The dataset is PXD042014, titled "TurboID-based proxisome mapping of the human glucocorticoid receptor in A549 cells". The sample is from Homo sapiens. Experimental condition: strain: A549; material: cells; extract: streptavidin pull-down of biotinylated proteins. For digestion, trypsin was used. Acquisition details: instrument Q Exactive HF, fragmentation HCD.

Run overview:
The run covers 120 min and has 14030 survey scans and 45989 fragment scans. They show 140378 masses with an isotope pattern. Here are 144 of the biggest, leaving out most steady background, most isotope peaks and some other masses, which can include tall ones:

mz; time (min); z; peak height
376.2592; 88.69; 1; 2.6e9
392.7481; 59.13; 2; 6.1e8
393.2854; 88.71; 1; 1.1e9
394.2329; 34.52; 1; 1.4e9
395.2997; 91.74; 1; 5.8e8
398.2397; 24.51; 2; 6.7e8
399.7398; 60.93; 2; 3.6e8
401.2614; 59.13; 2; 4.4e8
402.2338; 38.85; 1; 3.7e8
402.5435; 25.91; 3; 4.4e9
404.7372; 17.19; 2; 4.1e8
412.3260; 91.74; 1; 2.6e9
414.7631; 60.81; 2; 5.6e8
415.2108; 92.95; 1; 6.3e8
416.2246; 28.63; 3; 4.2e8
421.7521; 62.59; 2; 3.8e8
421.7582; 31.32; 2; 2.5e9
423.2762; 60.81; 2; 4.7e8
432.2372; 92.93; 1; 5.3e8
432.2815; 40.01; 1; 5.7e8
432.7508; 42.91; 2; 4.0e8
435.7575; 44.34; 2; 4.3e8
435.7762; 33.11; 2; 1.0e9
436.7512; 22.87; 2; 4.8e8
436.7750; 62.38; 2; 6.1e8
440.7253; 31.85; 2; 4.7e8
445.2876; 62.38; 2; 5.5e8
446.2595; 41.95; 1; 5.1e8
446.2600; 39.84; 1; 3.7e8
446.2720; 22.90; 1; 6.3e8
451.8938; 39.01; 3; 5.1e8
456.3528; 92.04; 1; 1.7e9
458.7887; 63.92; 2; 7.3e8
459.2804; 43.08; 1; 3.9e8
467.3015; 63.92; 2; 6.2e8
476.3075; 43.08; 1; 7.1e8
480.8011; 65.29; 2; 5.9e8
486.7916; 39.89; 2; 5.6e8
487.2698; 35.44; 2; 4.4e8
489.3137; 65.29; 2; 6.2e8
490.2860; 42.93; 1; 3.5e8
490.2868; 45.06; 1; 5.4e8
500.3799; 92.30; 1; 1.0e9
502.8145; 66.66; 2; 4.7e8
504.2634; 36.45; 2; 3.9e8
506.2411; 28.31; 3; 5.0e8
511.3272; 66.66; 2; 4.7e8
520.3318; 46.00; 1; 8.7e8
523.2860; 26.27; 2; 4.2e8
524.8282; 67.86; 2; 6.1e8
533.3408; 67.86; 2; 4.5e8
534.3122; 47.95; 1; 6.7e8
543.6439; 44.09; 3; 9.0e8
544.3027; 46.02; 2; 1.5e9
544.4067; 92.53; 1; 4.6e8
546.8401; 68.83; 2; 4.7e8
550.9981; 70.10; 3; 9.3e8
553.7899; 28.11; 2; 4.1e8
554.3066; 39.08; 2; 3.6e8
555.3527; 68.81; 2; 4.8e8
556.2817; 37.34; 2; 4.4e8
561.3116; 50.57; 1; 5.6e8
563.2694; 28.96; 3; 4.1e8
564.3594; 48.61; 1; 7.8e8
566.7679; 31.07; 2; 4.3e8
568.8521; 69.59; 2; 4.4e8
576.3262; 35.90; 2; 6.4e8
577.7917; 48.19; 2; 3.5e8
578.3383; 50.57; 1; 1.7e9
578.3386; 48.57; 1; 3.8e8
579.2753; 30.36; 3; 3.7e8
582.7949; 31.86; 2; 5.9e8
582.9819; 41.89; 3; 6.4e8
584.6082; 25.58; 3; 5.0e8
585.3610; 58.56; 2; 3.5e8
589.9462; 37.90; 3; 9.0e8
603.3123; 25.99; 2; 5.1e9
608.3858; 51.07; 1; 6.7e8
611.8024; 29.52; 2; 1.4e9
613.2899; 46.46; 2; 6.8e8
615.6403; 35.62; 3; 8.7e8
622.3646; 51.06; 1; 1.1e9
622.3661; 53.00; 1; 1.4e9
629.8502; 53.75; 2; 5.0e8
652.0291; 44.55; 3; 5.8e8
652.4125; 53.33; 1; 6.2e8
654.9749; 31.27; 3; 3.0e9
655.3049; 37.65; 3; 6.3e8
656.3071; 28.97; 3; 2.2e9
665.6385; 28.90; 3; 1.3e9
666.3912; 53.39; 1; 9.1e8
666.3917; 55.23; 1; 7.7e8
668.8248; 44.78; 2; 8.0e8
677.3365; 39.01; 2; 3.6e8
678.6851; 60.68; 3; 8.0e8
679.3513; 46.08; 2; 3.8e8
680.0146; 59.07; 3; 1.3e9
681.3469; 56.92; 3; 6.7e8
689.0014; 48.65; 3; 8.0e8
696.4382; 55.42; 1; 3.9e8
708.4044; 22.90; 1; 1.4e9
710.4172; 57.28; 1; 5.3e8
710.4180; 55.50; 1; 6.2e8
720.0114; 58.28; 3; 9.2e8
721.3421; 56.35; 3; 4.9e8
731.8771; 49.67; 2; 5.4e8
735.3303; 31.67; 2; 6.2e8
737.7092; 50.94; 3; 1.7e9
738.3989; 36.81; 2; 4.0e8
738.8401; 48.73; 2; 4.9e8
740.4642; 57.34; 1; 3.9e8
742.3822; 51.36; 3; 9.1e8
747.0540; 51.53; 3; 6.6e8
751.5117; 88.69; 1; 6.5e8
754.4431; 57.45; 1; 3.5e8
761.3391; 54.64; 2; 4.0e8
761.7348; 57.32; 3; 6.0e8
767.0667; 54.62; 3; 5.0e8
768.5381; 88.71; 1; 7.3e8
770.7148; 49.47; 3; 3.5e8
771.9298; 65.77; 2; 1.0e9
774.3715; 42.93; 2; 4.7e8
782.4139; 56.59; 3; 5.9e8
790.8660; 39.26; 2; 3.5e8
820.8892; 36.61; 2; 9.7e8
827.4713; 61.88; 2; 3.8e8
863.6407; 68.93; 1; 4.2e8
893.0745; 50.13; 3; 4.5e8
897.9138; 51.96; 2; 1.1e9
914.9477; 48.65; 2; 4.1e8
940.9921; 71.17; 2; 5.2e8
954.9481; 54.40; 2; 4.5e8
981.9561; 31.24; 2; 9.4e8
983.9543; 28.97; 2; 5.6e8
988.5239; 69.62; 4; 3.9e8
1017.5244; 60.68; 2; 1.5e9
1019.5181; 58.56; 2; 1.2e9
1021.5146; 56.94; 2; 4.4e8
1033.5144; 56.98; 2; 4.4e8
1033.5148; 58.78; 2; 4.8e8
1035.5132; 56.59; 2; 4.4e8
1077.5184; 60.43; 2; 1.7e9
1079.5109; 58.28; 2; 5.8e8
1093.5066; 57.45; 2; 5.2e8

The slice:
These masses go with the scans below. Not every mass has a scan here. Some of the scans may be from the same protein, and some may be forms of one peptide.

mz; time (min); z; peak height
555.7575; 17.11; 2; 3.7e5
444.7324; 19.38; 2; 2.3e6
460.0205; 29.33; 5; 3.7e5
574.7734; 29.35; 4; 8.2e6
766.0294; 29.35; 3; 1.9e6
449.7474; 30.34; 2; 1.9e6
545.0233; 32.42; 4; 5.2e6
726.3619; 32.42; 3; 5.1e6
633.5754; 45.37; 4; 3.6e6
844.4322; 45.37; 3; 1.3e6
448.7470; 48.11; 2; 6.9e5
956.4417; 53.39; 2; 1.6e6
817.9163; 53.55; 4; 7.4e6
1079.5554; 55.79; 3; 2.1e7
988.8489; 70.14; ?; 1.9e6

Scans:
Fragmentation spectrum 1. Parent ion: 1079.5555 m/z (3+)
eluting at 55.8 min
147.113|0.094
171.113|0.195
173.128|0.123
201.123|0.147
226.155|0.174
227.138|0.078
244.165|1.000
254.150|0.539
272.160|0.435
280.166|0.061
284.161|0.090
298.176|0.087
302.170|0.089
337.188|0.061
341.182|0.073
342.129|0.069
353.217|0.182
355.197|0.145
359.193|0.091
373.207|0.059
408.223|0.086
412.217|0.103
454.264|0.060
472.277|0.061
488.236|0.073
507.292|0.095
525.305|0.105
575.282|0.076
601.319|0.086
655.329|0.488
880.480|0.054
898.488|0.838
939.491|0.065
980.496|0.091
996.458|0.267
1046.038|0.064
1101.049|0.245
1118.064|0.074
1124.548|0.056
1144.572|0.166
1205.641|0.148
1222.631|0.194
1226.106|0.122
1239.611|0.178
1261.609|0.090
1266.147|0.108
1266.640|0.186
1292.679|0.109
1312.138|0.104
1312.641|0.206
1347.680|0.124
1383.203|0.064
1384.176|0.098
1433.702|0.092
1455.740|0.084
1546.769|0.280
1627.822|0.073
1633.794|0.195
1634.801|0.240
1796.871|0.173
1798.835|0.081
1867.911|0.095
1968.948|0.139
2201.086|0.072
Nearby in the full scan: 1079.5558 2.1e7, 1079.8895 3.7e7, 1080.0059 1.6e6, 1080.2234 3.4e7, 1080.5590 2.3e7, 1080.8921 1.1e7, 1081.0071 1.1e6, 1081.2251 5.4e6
Ion assignments:
- 147.113: y1 +K
- 244.165: y2 +P
- 359.193: y3 +D
- 488.236: y4 +E
- 601.319: y5 +L
- 898.488: y8 +PSL
- 1239.611: y11 +PED
- 939.491: y16²⁺
- 1222.631: y22²⁺
- 1266.147: y23²⁺ +S
- 1347.680: y24²⁺ +Y
- 1383.203: y25²⁺ +A
- 171.113: b2 +GI
- 272.160: b3 +T
- 472.277: b5 +VT
- 226.155: y2-H2O
- 227.138: y2-NH3
- 341.182: y3-H2O
- 880.480: y8-H2O
- 1124.548: y10-H2O
- 254.150: b3-H2O
- 353.217: b4-H2O
- 454.264: b5-H2O
- 525.305: b6-H2O
- 173.128: TV-CO internal
- 201.123: TV internal
- 280.166: SPL-H2O internal
- 284.161: TVT-H2O internal
- 298.176: SPL internal
- 302.170: TVT internal
- 337.188: KPE-H2O internal
- 342.129: PED internal
- 355.197: KPE internal
- 373.207: TVTA internal
- 655.329: PSLLED internal
- 1266.640: y23²⁺ 13C
Ranking: {"GITVTAYSPLGSPDRPWAKPEDPSLLEDPK": "very strong"}

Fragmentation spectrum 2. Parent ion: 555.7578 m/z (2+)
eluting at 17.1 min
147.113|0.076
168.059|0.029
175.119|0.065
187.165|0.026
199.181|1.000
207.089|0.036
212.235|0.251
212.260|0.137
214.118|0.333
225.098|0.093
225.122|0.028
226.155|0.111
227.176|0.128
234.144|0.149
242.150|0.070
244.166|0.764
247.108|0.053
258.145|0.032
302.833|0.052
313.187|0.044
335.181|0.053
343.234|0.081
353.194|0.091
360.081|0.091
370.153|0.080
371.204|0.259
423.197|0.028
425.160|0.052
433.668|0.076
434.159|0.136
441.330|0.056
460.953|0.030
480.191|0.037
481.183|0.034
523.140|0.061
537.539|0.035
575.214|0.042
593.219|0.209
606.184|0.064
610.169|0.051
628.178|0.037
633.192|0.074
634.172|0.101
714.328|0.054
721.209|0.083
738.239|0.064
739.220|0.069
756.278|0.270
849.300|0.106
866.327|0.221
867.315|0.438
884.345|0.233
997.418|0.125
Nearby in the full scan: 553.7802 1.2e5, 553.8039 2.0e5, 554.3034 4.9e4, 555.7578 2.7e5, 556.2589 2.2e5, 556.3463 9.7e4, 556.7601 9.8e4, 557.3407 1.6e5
Ion assignments:
- 147.113: y1 +K
- 234.144: y2 +S
- 371.204: y3 +H
- 593.219: y4 +C(+119.00)
- 756.278: y5 +Y
- 884.345: y6 +Q
- 997.418: y7 +I
- 227.176: b2 +LI
- 353.194: y3-H2O
- 575.214: y4-H2O
- 866.327: y6-H2O
- 867.315: y6-NH3
- 433.668: y6-H2O²⁺
- 434.159: y6-NH3²⁺
- 199.181: a2
- 207.089: HS-H2O internal
- 225.098: HS internal
- 242.150: IQ internal
- 360.081: C(+119.00)H internal
- 523.140: YC(+119.00)H internal
Ranking: {"LIQYC(+119.00)HSK": "strong"}

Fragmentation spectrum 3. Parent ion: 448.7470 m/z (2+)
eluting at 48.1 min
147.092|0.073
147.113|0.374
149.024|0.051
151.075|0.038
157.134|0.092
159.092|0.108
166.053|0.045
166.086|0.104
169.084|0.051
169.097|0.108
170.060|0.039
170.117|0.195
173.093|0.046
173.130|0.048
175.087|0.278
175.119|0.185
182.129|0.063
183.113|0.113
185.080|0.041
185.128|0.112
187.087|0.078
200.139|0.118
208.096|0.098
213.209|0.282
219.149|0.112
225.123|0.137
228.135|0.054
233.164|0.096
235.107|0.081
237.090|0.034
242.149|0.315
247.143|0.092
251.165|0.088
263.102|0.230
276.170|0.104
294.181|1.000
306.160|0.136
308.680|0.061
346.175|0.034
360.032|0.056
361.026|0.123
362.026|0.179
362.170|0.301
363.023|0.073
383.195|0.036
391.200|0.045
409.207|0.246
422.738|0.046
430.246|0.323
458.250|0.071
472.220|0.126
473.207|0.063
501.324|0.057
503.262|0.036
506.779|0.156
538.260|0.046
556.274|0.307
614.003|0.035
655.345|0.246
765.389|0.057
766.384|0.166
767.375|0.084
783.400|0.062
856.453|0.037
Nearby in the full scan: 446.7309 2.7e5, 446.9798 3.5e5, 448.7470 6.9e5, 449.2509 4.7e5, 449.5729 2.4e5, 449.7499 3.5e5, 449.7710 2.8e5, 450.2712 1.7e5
Ion assignments:
- 147.113: y1 +K
- 294.181: y2 +F
- 409.207: y3 +D
- 556.274: y4 +F
- 655.345: y5 +V
- 783.400: y6 +Q
- 242.149: b2 +IQ
- 276.170: y2-H2O
- 391.200: y3-H2O
- 538.260: y4-H2O
- 765.389: y6-H2O
- 383.195: y6-H2O²⁺
- 225.123: b2-NH3
- 362.170: VFD internal
Ranking: {"IQVFDFK": "very strong"}

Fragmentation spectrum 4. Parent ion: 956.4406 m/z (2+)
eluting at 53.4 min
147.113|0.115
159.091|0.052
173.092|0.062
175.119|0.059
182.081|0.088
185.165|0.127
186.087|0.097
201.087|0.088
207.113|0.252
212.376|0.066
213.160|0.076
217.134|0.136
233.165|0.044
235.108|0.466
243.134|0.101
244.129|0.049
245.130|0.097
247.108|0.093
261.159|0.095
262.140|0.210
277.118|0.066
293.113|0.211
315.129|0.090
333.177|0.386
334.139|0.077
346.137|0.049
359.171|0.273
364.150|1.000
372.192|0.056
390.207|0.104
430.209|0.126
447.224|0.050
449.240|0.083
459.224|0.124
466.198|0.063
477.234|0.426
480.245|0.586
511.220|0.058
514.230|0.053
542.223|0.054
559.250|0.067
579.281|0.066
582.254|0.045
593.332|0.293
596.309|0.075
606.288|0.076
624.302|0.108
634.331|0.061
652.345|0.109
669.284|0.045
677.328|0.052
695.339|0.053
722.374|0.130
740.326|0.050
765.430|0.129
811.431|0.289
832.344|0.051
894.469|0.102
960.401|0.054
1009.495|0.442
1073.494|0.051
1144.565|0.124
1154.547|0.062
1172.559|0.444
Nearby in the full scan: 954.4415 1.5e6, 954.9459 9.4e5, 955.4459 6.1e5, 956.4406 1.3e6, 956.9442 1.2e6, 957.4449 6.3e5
Ion assignments:
- 182.081: y1 +Y
- 740.326: y6
- 213.160: b2 +VL
- 652.345: b6
- 765.430: b7 +L
- 894.469: b8 +E
- 1009.495: b9 +D
- 1172.559: b10 +Y
- 293.113: y2-H2O
- 364.150: y3-H2O
- 634.331: b6-H2O
- 1154.547: b10-H2O
- 185.165: a2
- 1144.565: a10
- 315.129: NAE internal
- 359.171: PFN internal
- 430.209: PFNA internal
- 559.250: PFNAE internal
Ranking: {"VLQSSHLEDYPFNAEY": "strong"}

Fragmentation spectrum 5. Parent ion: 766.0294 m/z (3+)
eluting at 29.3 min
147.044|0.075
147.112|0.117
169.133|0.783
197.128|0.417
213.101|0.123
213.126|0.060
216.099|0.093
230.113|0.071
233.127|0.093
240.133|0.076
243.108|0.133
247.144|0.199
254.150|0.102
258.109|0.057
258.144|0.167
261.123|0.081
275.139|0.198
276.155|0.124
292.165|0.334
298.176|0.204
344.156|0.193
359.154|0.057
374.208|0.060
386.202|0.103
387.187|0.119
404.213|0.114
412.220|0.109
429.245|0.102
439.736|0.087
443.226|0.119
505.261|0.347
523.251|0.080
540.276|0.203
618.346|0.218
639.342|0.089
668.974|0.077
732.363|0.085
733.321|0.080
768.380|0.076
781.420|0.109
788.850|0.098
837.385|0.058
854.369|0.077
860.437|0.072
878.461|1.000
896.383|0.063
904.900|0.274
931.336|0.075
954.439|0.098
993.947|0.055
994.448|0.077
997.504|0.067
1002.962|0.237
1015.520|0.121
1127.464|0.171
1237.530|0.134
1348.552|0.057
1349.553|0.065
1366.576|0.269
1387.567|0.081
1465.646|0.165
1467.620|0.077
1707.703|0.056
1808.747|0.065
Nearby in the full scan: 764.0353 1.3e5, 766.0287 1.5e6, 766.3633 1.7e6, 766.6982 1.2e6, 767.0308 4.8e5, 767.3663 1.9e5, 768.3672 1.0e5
Ion assignments:
- 147.112: y1 +K
- 276.155: y2 +E
- 404.213: y3 +Q
- 505.261: y4 +T
- 618.346: y5 +L
- 878.461: y7 +PY
- 439.736: y7²⁺
- 1015.520: y8 +H
- 1237.530: y9 +C(+119.00)
- 1366.576: y10 +E
- 1465.646: y11 +V
- 733.321: y11²⁺
- 854.369: y13²⁺ +NQ
- 904.900: y14²⁺ +T
- 954.439: y15²⁺ +V
- 1002.962: y16²⁺ +P
- 668.974: y16³⁺
- 292.165: b2 +YK
- 258.144: y2-H2O
- 386.202: y3-H2O
- 387.187: y3-NH3
- 997.504: y8-H2O
- 1348.552: y10-H2O
- 1349.553: y10-NH3
- 788.850: y12-NH3²⁺
- 896.383: y14-NH3²⁺
- 993.947: y16-H2O²⁺
- 994.448: y16-NH3²⁺
- 275.139: b2-NH3
- 169.133: PV-CO internal
- 197.128: PV internal
- 216.099: TN internal
- 230.113: TQ internal
- 233.127: PY-CO internal
- 243.108: NQ internal
- 258.109: QE internal
- 261.123: PY internal
- 298.176: PVT internal
- 344.156: TNQ internal
- 359.154: TQE internal
- 374.208: PYL internal
- 412.220: PVTN internal
- 443.226: VTNQ internal
- 540.276: PVTNQ internal
- 639.342: PVTNQV internal
Ranking: {"YKPVTNQVEC(+119.00)HPYLTQEK": "strong"}

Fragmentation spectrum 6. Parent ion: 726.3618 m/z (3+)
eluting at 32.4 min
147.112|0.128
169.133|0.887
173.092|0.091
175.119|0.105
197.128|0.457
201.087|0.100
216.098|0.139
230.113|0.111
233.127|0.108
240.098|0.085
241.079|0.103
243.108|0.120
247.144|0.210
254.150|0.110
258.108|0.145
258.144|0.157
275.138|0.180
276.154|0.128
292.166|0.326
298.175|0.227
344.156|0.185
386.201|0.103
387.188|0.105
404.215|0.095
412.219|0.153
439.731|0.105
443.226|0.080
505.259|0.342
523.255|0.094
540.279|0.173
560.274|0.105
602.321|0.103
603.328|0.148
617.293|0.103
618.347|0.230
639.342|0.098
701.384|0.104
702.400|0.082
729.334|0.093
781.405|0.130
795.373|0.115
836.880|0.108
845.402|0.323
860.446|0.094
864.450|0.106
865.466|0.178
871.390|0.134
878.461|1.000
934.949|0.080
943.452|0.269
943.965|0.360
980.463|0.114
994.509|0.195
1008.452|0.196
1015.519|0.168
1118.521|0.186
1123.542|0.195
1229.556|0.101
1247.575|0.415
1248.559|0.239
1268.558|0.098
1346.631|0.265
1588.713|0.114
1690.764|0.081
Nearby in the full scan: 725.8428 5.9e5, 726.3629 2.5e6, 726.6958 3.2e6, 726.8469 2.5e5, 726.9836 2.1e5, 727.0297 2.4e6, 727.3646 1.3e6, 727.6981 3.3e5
Against scan 5, this peptide measures about 119.00 Da lighter. The peaks in common include that scan's y1, y2, y3, y4, y5, y7, y7²⁺ and y8. Shifted by that mass, divided by the ion's charge: that scan's y9 to 1118.521, y10 to 1247.575, y11 to 1346.631, y14²⁺ to 845.402, y16²⁺ to 943.452.
Ion assignments:
- 147.112: y1 +K
- 276.154: y2 +E
- 404.215: y3 +Q
- 505.259: y4 +T
- 618.347: y5 +L
- 781.405: y6 +Y
- 878.461: y7 +P
- 439.731: y7²⁺
- 1015.519: y8 +H
- 1118.521: y9 +C
- 1247.575: y10 +E
- 1346.631: y11 +V
- 1588.713: y13 +NQ
- 845.402: y14²⁺ +T
- 943.452: y16²⁺ +PV
- 292.166: b2 +YK
- 258.144: y2-H2O
- 386.201: y3-H2O
- 387.188: y3-NH3
- 860.446: y7-H2O
- 1229.556: y10-H2O
- 729.334: y12-NH3²⁺
- 836.880: y14-NH3²⁺
- 934.949: y16-NH3²⁺
- 275.138: b2-NH3
- 169.133: PV-CO internal
- 197.128: PV internal
- 216.098: TN internal
- 230.113: TQ internal
- 240.098: QE-H2O internal
- 243.108: NQ internal
- 258.108: QE internal
- 298.175: PVT internal
- 344.156: TNQ internal
- 412.219: PVTN internal
- 443.226: VTNQ internal
- 540.279: PVTNQ internal
- 639.342: PVTNQV internal
Ranking: {"YKPVTNQVECHPYLTQEK": "very strong"}

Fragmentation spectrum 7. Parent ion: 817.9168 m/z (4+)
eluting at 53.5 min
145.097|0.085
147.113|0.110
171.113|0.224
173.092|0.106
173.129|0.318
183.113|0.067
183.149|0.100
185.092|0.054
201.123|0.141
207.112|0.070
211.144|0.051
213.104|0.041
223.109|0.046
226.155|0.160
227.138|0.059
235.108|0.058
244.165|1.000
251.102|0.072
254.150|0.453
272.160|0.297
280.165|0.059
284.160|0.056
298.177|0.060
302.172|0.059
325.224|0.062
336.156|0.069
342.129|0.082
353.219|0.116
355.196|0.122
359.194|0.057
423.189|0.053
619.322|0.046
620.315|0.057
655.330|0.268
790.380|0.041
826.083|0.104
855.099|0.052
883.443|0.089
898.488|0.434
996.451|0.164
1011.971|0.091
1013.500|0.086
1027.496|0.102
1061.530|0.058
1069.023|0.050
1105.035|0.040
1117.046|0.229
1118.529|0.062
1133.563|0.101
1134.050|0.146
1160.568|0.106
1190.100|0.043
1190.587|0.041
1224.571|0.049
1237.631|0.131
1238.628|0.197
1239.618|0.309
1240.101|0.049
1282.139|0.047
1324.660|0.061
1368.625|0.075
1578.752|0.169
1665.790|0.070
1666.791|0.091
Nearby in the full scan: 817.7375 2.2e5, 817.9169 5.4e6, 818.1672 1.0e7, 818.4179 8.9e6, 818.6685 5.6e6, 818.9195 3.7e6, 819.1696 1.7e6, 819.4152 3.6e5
Ion assignments:
- 147.113: y1 +K
- 244.165: y2 +P
- 359.194: y3 +D
- 898.488: y8
- 1013.500: y9 +D
- 1239.618: y11 +PE
- 620.315: y11²⁺
- 1061.530: y18²⁺
- 1105.035: y19²⁺ +S
- 1133.563: y20²⁺ +G
- 1190.100: y21²⁺ +L
- 1238.628: y22²⁺ +P
- 826.083: y22³⁺
- 1282.139: y23²⁺ +S
- 855.099: y23³⁺
- 171.113: b2 +GI
- 272.160: b3 +T
- 226.155: y2-H2O
- 227.138: y2-NH3
- 254.150: b3-H2O
- 353.219: b4-H2O
- 145.097: TA-CO internal
- 173.092: TA internal
- 173.129: TV-CO internal
- 183.113: TV-H2O internal
- 183.149: PL-CO internal
- 185.092: SP internal
- 201.123: TV internal
- 207.112: AY-CO internal
- 211.144: PL internal
- 223.109: YS-CO internal
- 235.108: AY internal
- 251.102: YS internal
- 280.165: SPL-H2O internal
- 284.160: TVT-H2O internal
- 298.177: SPL internal
- 302.172: TVT internal
- 336.156: TAY internal
- 342.129: PED internal
- 355.196: KPE internal
- 423.189: TAYS internal
- 655.330: PSLLED internal
Ranking: {"GITVTAYSPLGSPDRPW(+31.99)AKPEDPSLLEDPK": "very weak"}

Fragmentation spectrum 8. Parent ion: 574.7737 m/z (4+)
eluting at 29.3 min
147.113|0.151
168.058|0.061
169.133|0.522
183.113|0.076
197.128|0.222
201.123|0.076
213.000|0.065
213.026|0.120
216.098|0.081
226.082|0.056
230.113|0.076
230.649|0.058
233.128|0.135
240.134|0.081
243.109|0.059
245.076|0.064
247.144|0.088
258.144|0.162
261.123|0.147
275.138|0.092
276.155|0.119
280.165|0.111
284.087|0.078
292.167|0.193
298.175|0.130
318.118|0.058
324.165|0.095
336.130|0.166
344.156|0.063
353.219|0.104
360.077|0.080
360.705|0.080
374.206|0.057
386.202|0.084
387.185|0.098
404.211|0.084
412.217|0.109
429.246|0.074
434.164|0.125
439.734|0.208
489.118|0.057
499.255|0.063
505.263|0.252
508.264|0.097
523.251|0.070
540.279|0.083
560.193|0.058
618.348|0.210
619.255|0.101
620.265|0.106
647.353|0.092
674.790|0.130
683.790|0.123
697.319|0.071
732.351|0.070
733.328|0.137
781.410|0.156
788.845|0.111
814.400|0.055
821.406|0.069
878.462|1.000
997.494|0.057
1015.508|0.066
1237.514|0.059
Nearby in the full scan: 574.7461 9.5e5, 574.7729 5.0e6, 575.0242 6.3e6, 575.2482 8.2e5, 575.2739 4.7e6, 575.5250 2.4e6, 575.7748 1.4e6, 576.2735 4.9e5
The same neutral mass as scan 5, in a different charge state and at about the same time. Shared peaks include scan 5's y2, y3, y4, y5, y7, y7²⁺, y8 and y11²⁺.
Ion assignments:
- 147.113: y1 +K
- 276.155: y2 +E
- 404.211: y3 +Q
- 505.263: y4 +T
- 618.348: y5 +L
- 781.410: y6 +Y
- 878.462: y7 +P
- 439.734: y7²⁺
- 1015.508: y8 +H
- 508.264: y8²⁺
- 683.790: y10²⁺ +EC(+119.00)
- 733.328: y11²⁺ +V
- 292.167: b2 +YK
- 258.144: y2-H2O
- 386.202: y3-H2O
- 387.185: y3-NH3
- 499.255: y8-H2O²⁺
- 674.790: y10-H2O²⁺
- 788.845: y12-NH3²⁺
- 275.138: b2-NH3
- 814.400: b7-NH3
- 169.133: PV-CO internal
- 183.113: VT-H2O internal
- 197.128: PV internal
- 201.123: VT internal
- 216.098: TN internal
- 230.113: TQ internal
- 233.128: PY-CO internal
- 243.109: NQ internal
- 261.123: PY internal
- 280.165: PVT-H2O internal
- 298.175: PVT internal
- 344.156: TNQ internal
- 360.077: C(+119.00)H internal
- 374.206: PYL internal
- 412.217: PVTN internal
- 540.279: PVTNQ internal
Ranking: {"YKPVTNQVEC(+119.00)HPYLTQEK": "strong"}

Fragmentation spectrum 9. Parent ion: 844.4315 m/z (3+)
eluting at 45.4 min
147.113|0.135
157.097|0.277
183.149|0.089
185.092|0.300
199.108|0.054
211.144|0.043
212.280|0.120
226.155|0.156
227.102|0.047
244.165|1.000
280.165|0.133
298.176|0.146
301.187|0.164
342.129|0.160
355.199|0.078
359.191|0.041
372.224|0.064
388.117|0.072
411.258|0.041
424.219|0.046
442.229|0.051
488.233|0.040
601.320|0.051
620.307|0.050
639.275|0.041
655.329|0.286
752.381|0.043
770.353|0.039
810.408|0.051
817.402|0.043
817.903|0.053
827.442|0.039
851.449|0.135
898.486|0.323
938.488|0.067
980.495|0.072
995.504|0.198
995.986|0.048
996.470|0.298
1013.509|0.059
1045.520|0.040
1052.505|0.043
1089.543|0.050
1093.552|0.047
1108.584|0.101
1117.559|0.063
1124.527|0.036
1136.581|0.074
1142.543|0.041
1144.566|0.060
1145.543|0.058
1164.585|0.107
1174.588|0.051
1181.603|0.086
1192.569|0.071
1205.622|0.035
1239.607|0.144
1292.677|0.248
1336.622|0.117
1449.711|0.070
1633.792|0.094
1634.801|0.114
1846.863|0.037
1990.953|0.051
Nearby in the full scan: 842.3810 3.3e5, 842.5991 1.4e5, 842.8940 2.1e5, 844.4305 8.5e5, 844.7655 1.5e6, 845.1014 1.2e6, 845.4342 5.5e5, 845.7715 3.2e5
Compared with scan 1, the neutral mass is about 705.37 Da lighter. Shared peaks include scan 1's y1, y2, y3, y4, y5, y8 and y11.
Ion assignments:
- 147.113: y1 +K
- 244.165: y2 +P
- 359.191: y3 +D
- 488.233: y4 +E
- 601.320: y5 +L
- 898.486: y8 +PSL
- 1013.509: y9 +D
- 1142.543: y10 +E
- 1239.607: y11 +P
- 620.307: y11²⁺
- 1045.520: y18²⁺
- 1117.559: y20²⁺ +GS
- 185.092: b2 +SP
- 298.176: b3 +L
- 355.199: b4 +G
- 442.229: b5 +S
- 810.408: b8 +PDR
- 1093.552: b10 +PW
- 1164.585: b11 +A
- 1292.677: b12 +K
- 1633.792: b15 +PED
- 817.402: b15²⁺
- 1144.566: b21²⁺
- 226.155: y2-H2O
- 995.504: y9-H2O
- 280.165: b3-H2O
- 424.219: b5-H2O
- 157.097: a2
- 1136.581: a11
- 183.149: PL-CO internal
- 199.108: PE-CO internal
- 211.144: PL internal
- 227.102: PE internal
- 342.129: PED internal
- 411.258: PSLL internal
- 655.329: PSLLED internal
- 817.903: b15²⁺ 13C
- 1634.801: b15 13C
Ranking: {"SPLGSPDRPWAKPEDPSLLEDPK": "very strong"}

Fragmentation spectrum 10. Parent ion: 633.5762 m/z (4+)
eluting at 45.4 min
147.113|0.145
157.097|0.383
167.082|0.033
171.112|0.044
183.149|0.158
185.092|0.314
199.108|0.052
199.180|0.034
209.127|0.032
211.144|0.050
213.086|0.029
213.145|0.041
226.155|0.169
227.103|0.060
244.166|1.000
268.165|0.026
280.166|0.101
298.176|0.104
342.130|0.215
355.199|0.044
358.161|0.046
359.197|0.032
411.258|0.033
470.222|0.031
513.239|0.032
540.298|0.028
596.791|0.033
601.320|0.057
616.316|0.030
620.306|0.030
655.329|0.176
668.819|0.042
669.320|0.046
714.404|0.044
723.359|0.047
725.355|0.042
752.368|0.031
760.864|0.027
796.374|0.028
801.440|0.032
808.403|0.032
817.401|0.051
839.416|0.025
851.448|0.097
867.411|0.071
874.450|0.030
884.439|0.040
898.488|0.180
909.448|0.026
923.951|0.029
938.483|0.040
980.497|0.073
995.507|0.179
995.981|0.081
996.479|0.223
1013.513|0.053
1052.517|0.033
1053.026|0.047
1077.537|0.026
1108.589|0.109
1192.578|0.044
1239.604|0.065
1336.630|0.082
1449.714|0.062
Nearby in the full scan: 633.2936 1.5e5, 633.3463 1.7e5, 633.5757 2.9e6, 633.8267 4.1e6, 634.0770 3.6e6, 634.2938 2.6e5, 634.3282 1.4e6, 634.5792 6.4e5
The same neutral mass as scan 9, at another charge and at about the same time. The peaks in common include that scan's b15²⁺, y1, y2, y5, y8, y9, y11 and y11²⁺.
Ion assignments:
- 147.113: y1 +K
- 244.166: y2 +P
- 601.320: y5 +LED
- 714.404: y6 +L
- 801.440: y7 +S
- 898.488: y8 +P
- 1013.513: y9 +D
- 1239.604: y11 +PE
- 620.306: y11²⁺
- 185.092: b2 +SP
- 298.176: b3 +L
- 355.199: b4 +G
- 817.401: b15²⁺
- 909.448: b17²⁺ +PS
- 226.155: y2-H2O
- 470.222: y4-H2O
- 995.507: y9-H2O
- 167.082: b2-H2O
- 280.166: b3-H2O
- 808.403: b15-H2O²⁺
- 157.097: a2
- 171.112: LG internal
- 183.149: PL-CO internal
- 199.108: PE-CO internal
- 211.144: PL internal
- 213.086: PD internal
- 227.103: PE internal
- 268.165: PLG internal
- 342.130: PED internal
- 358.161: LED internal
- 411.258: PSLL internal
- 655.329: PSLLED internal
- 723.359: PDRPWA internal
Ranking: {"SPLGSPDRPWAKPEDPSLLEDPK": "very strong"}

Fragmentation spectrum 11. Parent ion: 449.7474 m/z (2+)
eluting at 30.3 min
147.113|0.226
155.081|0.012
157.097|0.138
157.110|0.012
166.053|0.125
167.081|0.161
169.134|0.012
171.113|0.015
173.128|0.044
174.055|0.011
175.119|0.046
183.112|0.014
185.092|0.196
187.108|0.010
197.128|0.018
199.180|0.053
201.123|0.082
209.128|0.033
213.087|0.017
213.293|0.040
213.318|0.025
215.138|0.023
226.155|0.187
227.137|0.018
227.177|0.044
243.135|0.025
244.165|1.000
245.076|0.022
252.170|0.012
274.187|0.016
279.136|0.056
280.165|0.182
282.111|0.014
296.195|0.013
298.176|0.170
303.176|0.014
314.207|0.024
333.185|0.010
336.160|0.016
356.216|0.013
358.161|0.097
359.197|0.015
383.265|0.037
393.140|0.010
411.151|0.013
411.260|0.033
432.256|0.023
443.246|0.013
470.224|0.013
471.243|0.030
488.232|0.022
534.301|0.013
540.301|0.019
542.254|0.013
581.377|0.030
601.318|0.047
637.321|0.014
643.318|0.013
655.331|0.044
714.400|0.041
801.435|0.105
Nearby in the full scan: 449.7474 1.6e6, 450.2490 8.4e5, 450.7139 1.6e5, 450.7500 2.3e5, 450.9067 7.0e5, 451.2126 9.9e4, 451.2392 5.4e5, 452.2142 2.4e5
Compared with scan 9, the neutral mass is about 1632.79 Da lighter. Recurring here: scan 9's y1, y2, y4 and y5.
Ion assignments:
- 147.113: y1 +K
- 244.165: y2 +P
- 488.232: y4 +ED
- 601.318: y5 +L
- 714.400: y6 +L
- 801.435: y7 +S
- 185.092: b2 +PS
- 298.176: b3 +L
- 411.260: b4 +L
- 540.301: b5 +E
- 655.331: b6 +D
- 226.155: y2-H2O
- 227.137: y2-NH3
- 470.224: y4-H2O
- 167.081: b2-H2O
- 280.165: b3-H2O
- 637.321: b6-H2O
- 157.097: a2
- 383.265: a4
- 173.128: SL-CO internal
- 183.112: SL-H2O internal
- 199.180: LL-CO internal
- 201.123: SL internal
- 213.087: DP internal
- 215.138: LE-CO internal
- 227.177: LL internal
- 243.135: LE internal
- 245.076: ED internal
- 296.195: SLL-H2O internal
- 314.207: SLL internal
- 356.216: LLE internal
- 358.161: LED internal
- 443.246: SLLE internal
- 471.243: LLED internal
Ranking: {"PSLLEDPK": "very strong"}

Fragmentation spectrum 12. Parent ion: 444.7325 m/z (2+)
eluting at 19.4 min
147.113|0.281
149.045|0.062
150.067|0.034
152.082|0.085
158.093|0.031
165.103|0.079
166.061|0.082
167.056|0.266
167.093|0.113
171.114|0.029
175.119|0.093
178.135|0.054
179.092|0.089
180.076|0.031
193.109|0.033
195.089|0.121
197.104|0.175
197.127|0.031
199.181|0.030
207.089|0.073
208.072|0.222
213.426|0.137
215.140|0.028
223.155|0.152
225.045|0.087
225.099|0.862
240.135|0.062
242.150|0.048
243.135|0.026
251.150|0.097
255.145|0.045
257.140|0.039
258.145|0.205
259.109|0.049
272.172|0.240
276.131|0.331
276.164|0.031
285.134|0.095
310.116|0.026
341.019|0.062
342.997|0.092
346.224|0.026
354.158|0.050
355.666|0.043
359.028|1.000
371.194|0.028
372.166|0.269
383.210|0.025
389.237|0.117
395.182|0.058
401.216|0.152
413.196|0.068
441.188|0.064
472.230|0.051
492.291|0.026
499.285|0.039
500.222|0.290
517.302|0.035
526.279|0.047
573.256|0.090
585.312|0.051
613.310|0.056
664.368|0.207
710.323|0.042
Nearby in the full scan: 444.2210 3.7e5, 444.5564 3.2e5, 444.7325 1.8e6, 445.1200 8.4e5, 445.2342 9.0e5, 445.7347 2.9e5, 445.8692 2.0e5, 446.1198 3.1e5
Ion assignments:
- 147.113: y1 +K
- 389.237: y3 +IE
- 517.302: y4 +Q
- 664.368: y5 +F
- 401.216: y6²⁺ +H
- 225.099: b2 +SH
- 372.166: b3 +F
- 500.222: b4 +Q
- 613.310: b5 +I
- 258.145: y2-H2O
- 499.285: y4-H2O
- 207.089: b2-H2O
- 354.158: b3-H2O
- 197.104: a2
- 472.230: a4
- 585.312: a5
- 371.194: QIE internal
- 413.196: HFQ internal
- 526.279: HFQI internal
Ranking: {"SHFQIEK": "very strong"}

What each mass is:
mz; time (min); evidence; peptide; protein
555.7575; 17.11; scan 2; LIQYC(+119.00)HSK; AKR1B10 (or a close relative)
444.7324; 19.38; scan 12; SHFQIEK; AKR1B10
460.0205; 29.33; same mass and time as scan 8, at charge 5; YKPVTNQVEC(+119.00)HPYLTQEK; AKR1B10 (or a close relative)
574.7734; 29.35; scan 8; YKPVTNQVEC(+119.00)HPYLTQEK; AKR1B10 (or a close relative)
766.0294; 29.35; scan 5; YKPVTNQVEC(+119.00)HPYLTQEK; AKR1B10 (or a close relative)
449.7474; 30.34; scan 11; PSLLEDPK; AKR1B10 (or a close relative)
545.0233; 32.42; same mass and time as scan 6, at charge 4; YKPVTNQVECHPYLTQEK; AKR1B10 (or a close relative)
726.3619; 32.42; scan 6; YKPVTNQVECHPYLTQEK; AKR1B10 (or a close relative)
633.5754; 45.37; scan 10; SPLGSPDRPWAKPEDPSLLEDPK; AKR1B10 (or a close relative)
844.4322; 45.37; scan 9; SPLGSPDRPWAKPEDPSLLEDPK; AKR1B10 (or a close relative)
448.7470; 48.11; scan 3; IQVFDFK; AKR1B10 (or a close relative)
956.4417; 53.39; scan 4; VLQSSHLEDYPFNAEY; AKR1B10
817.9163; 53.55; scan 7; GITVTAYSPLGSPDRPW(+31.99)AKPEDPSLLEDPK (only a guess); AKR1B10 (or a close relative), if the peptide is right
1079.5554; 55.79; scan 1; GITVTAYSPLGSPDRPWAKPEDPSLLEDPK; AKR1B10 (or a close relative)
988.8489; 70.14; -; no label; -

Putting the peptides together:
- Scans 1, 2, 3, 4, 5, 6, 8, 9, 10, 11 and 12: 8 peptides of Aldo-keto reductase family 1 member B10 (AKR1B10, O60218). These scans cover residues 163-169, 178-233, 274-280 and 301-316 of its 316 residues. 6 of the peptides could also come from a close relative. Scan 7 may belong here too.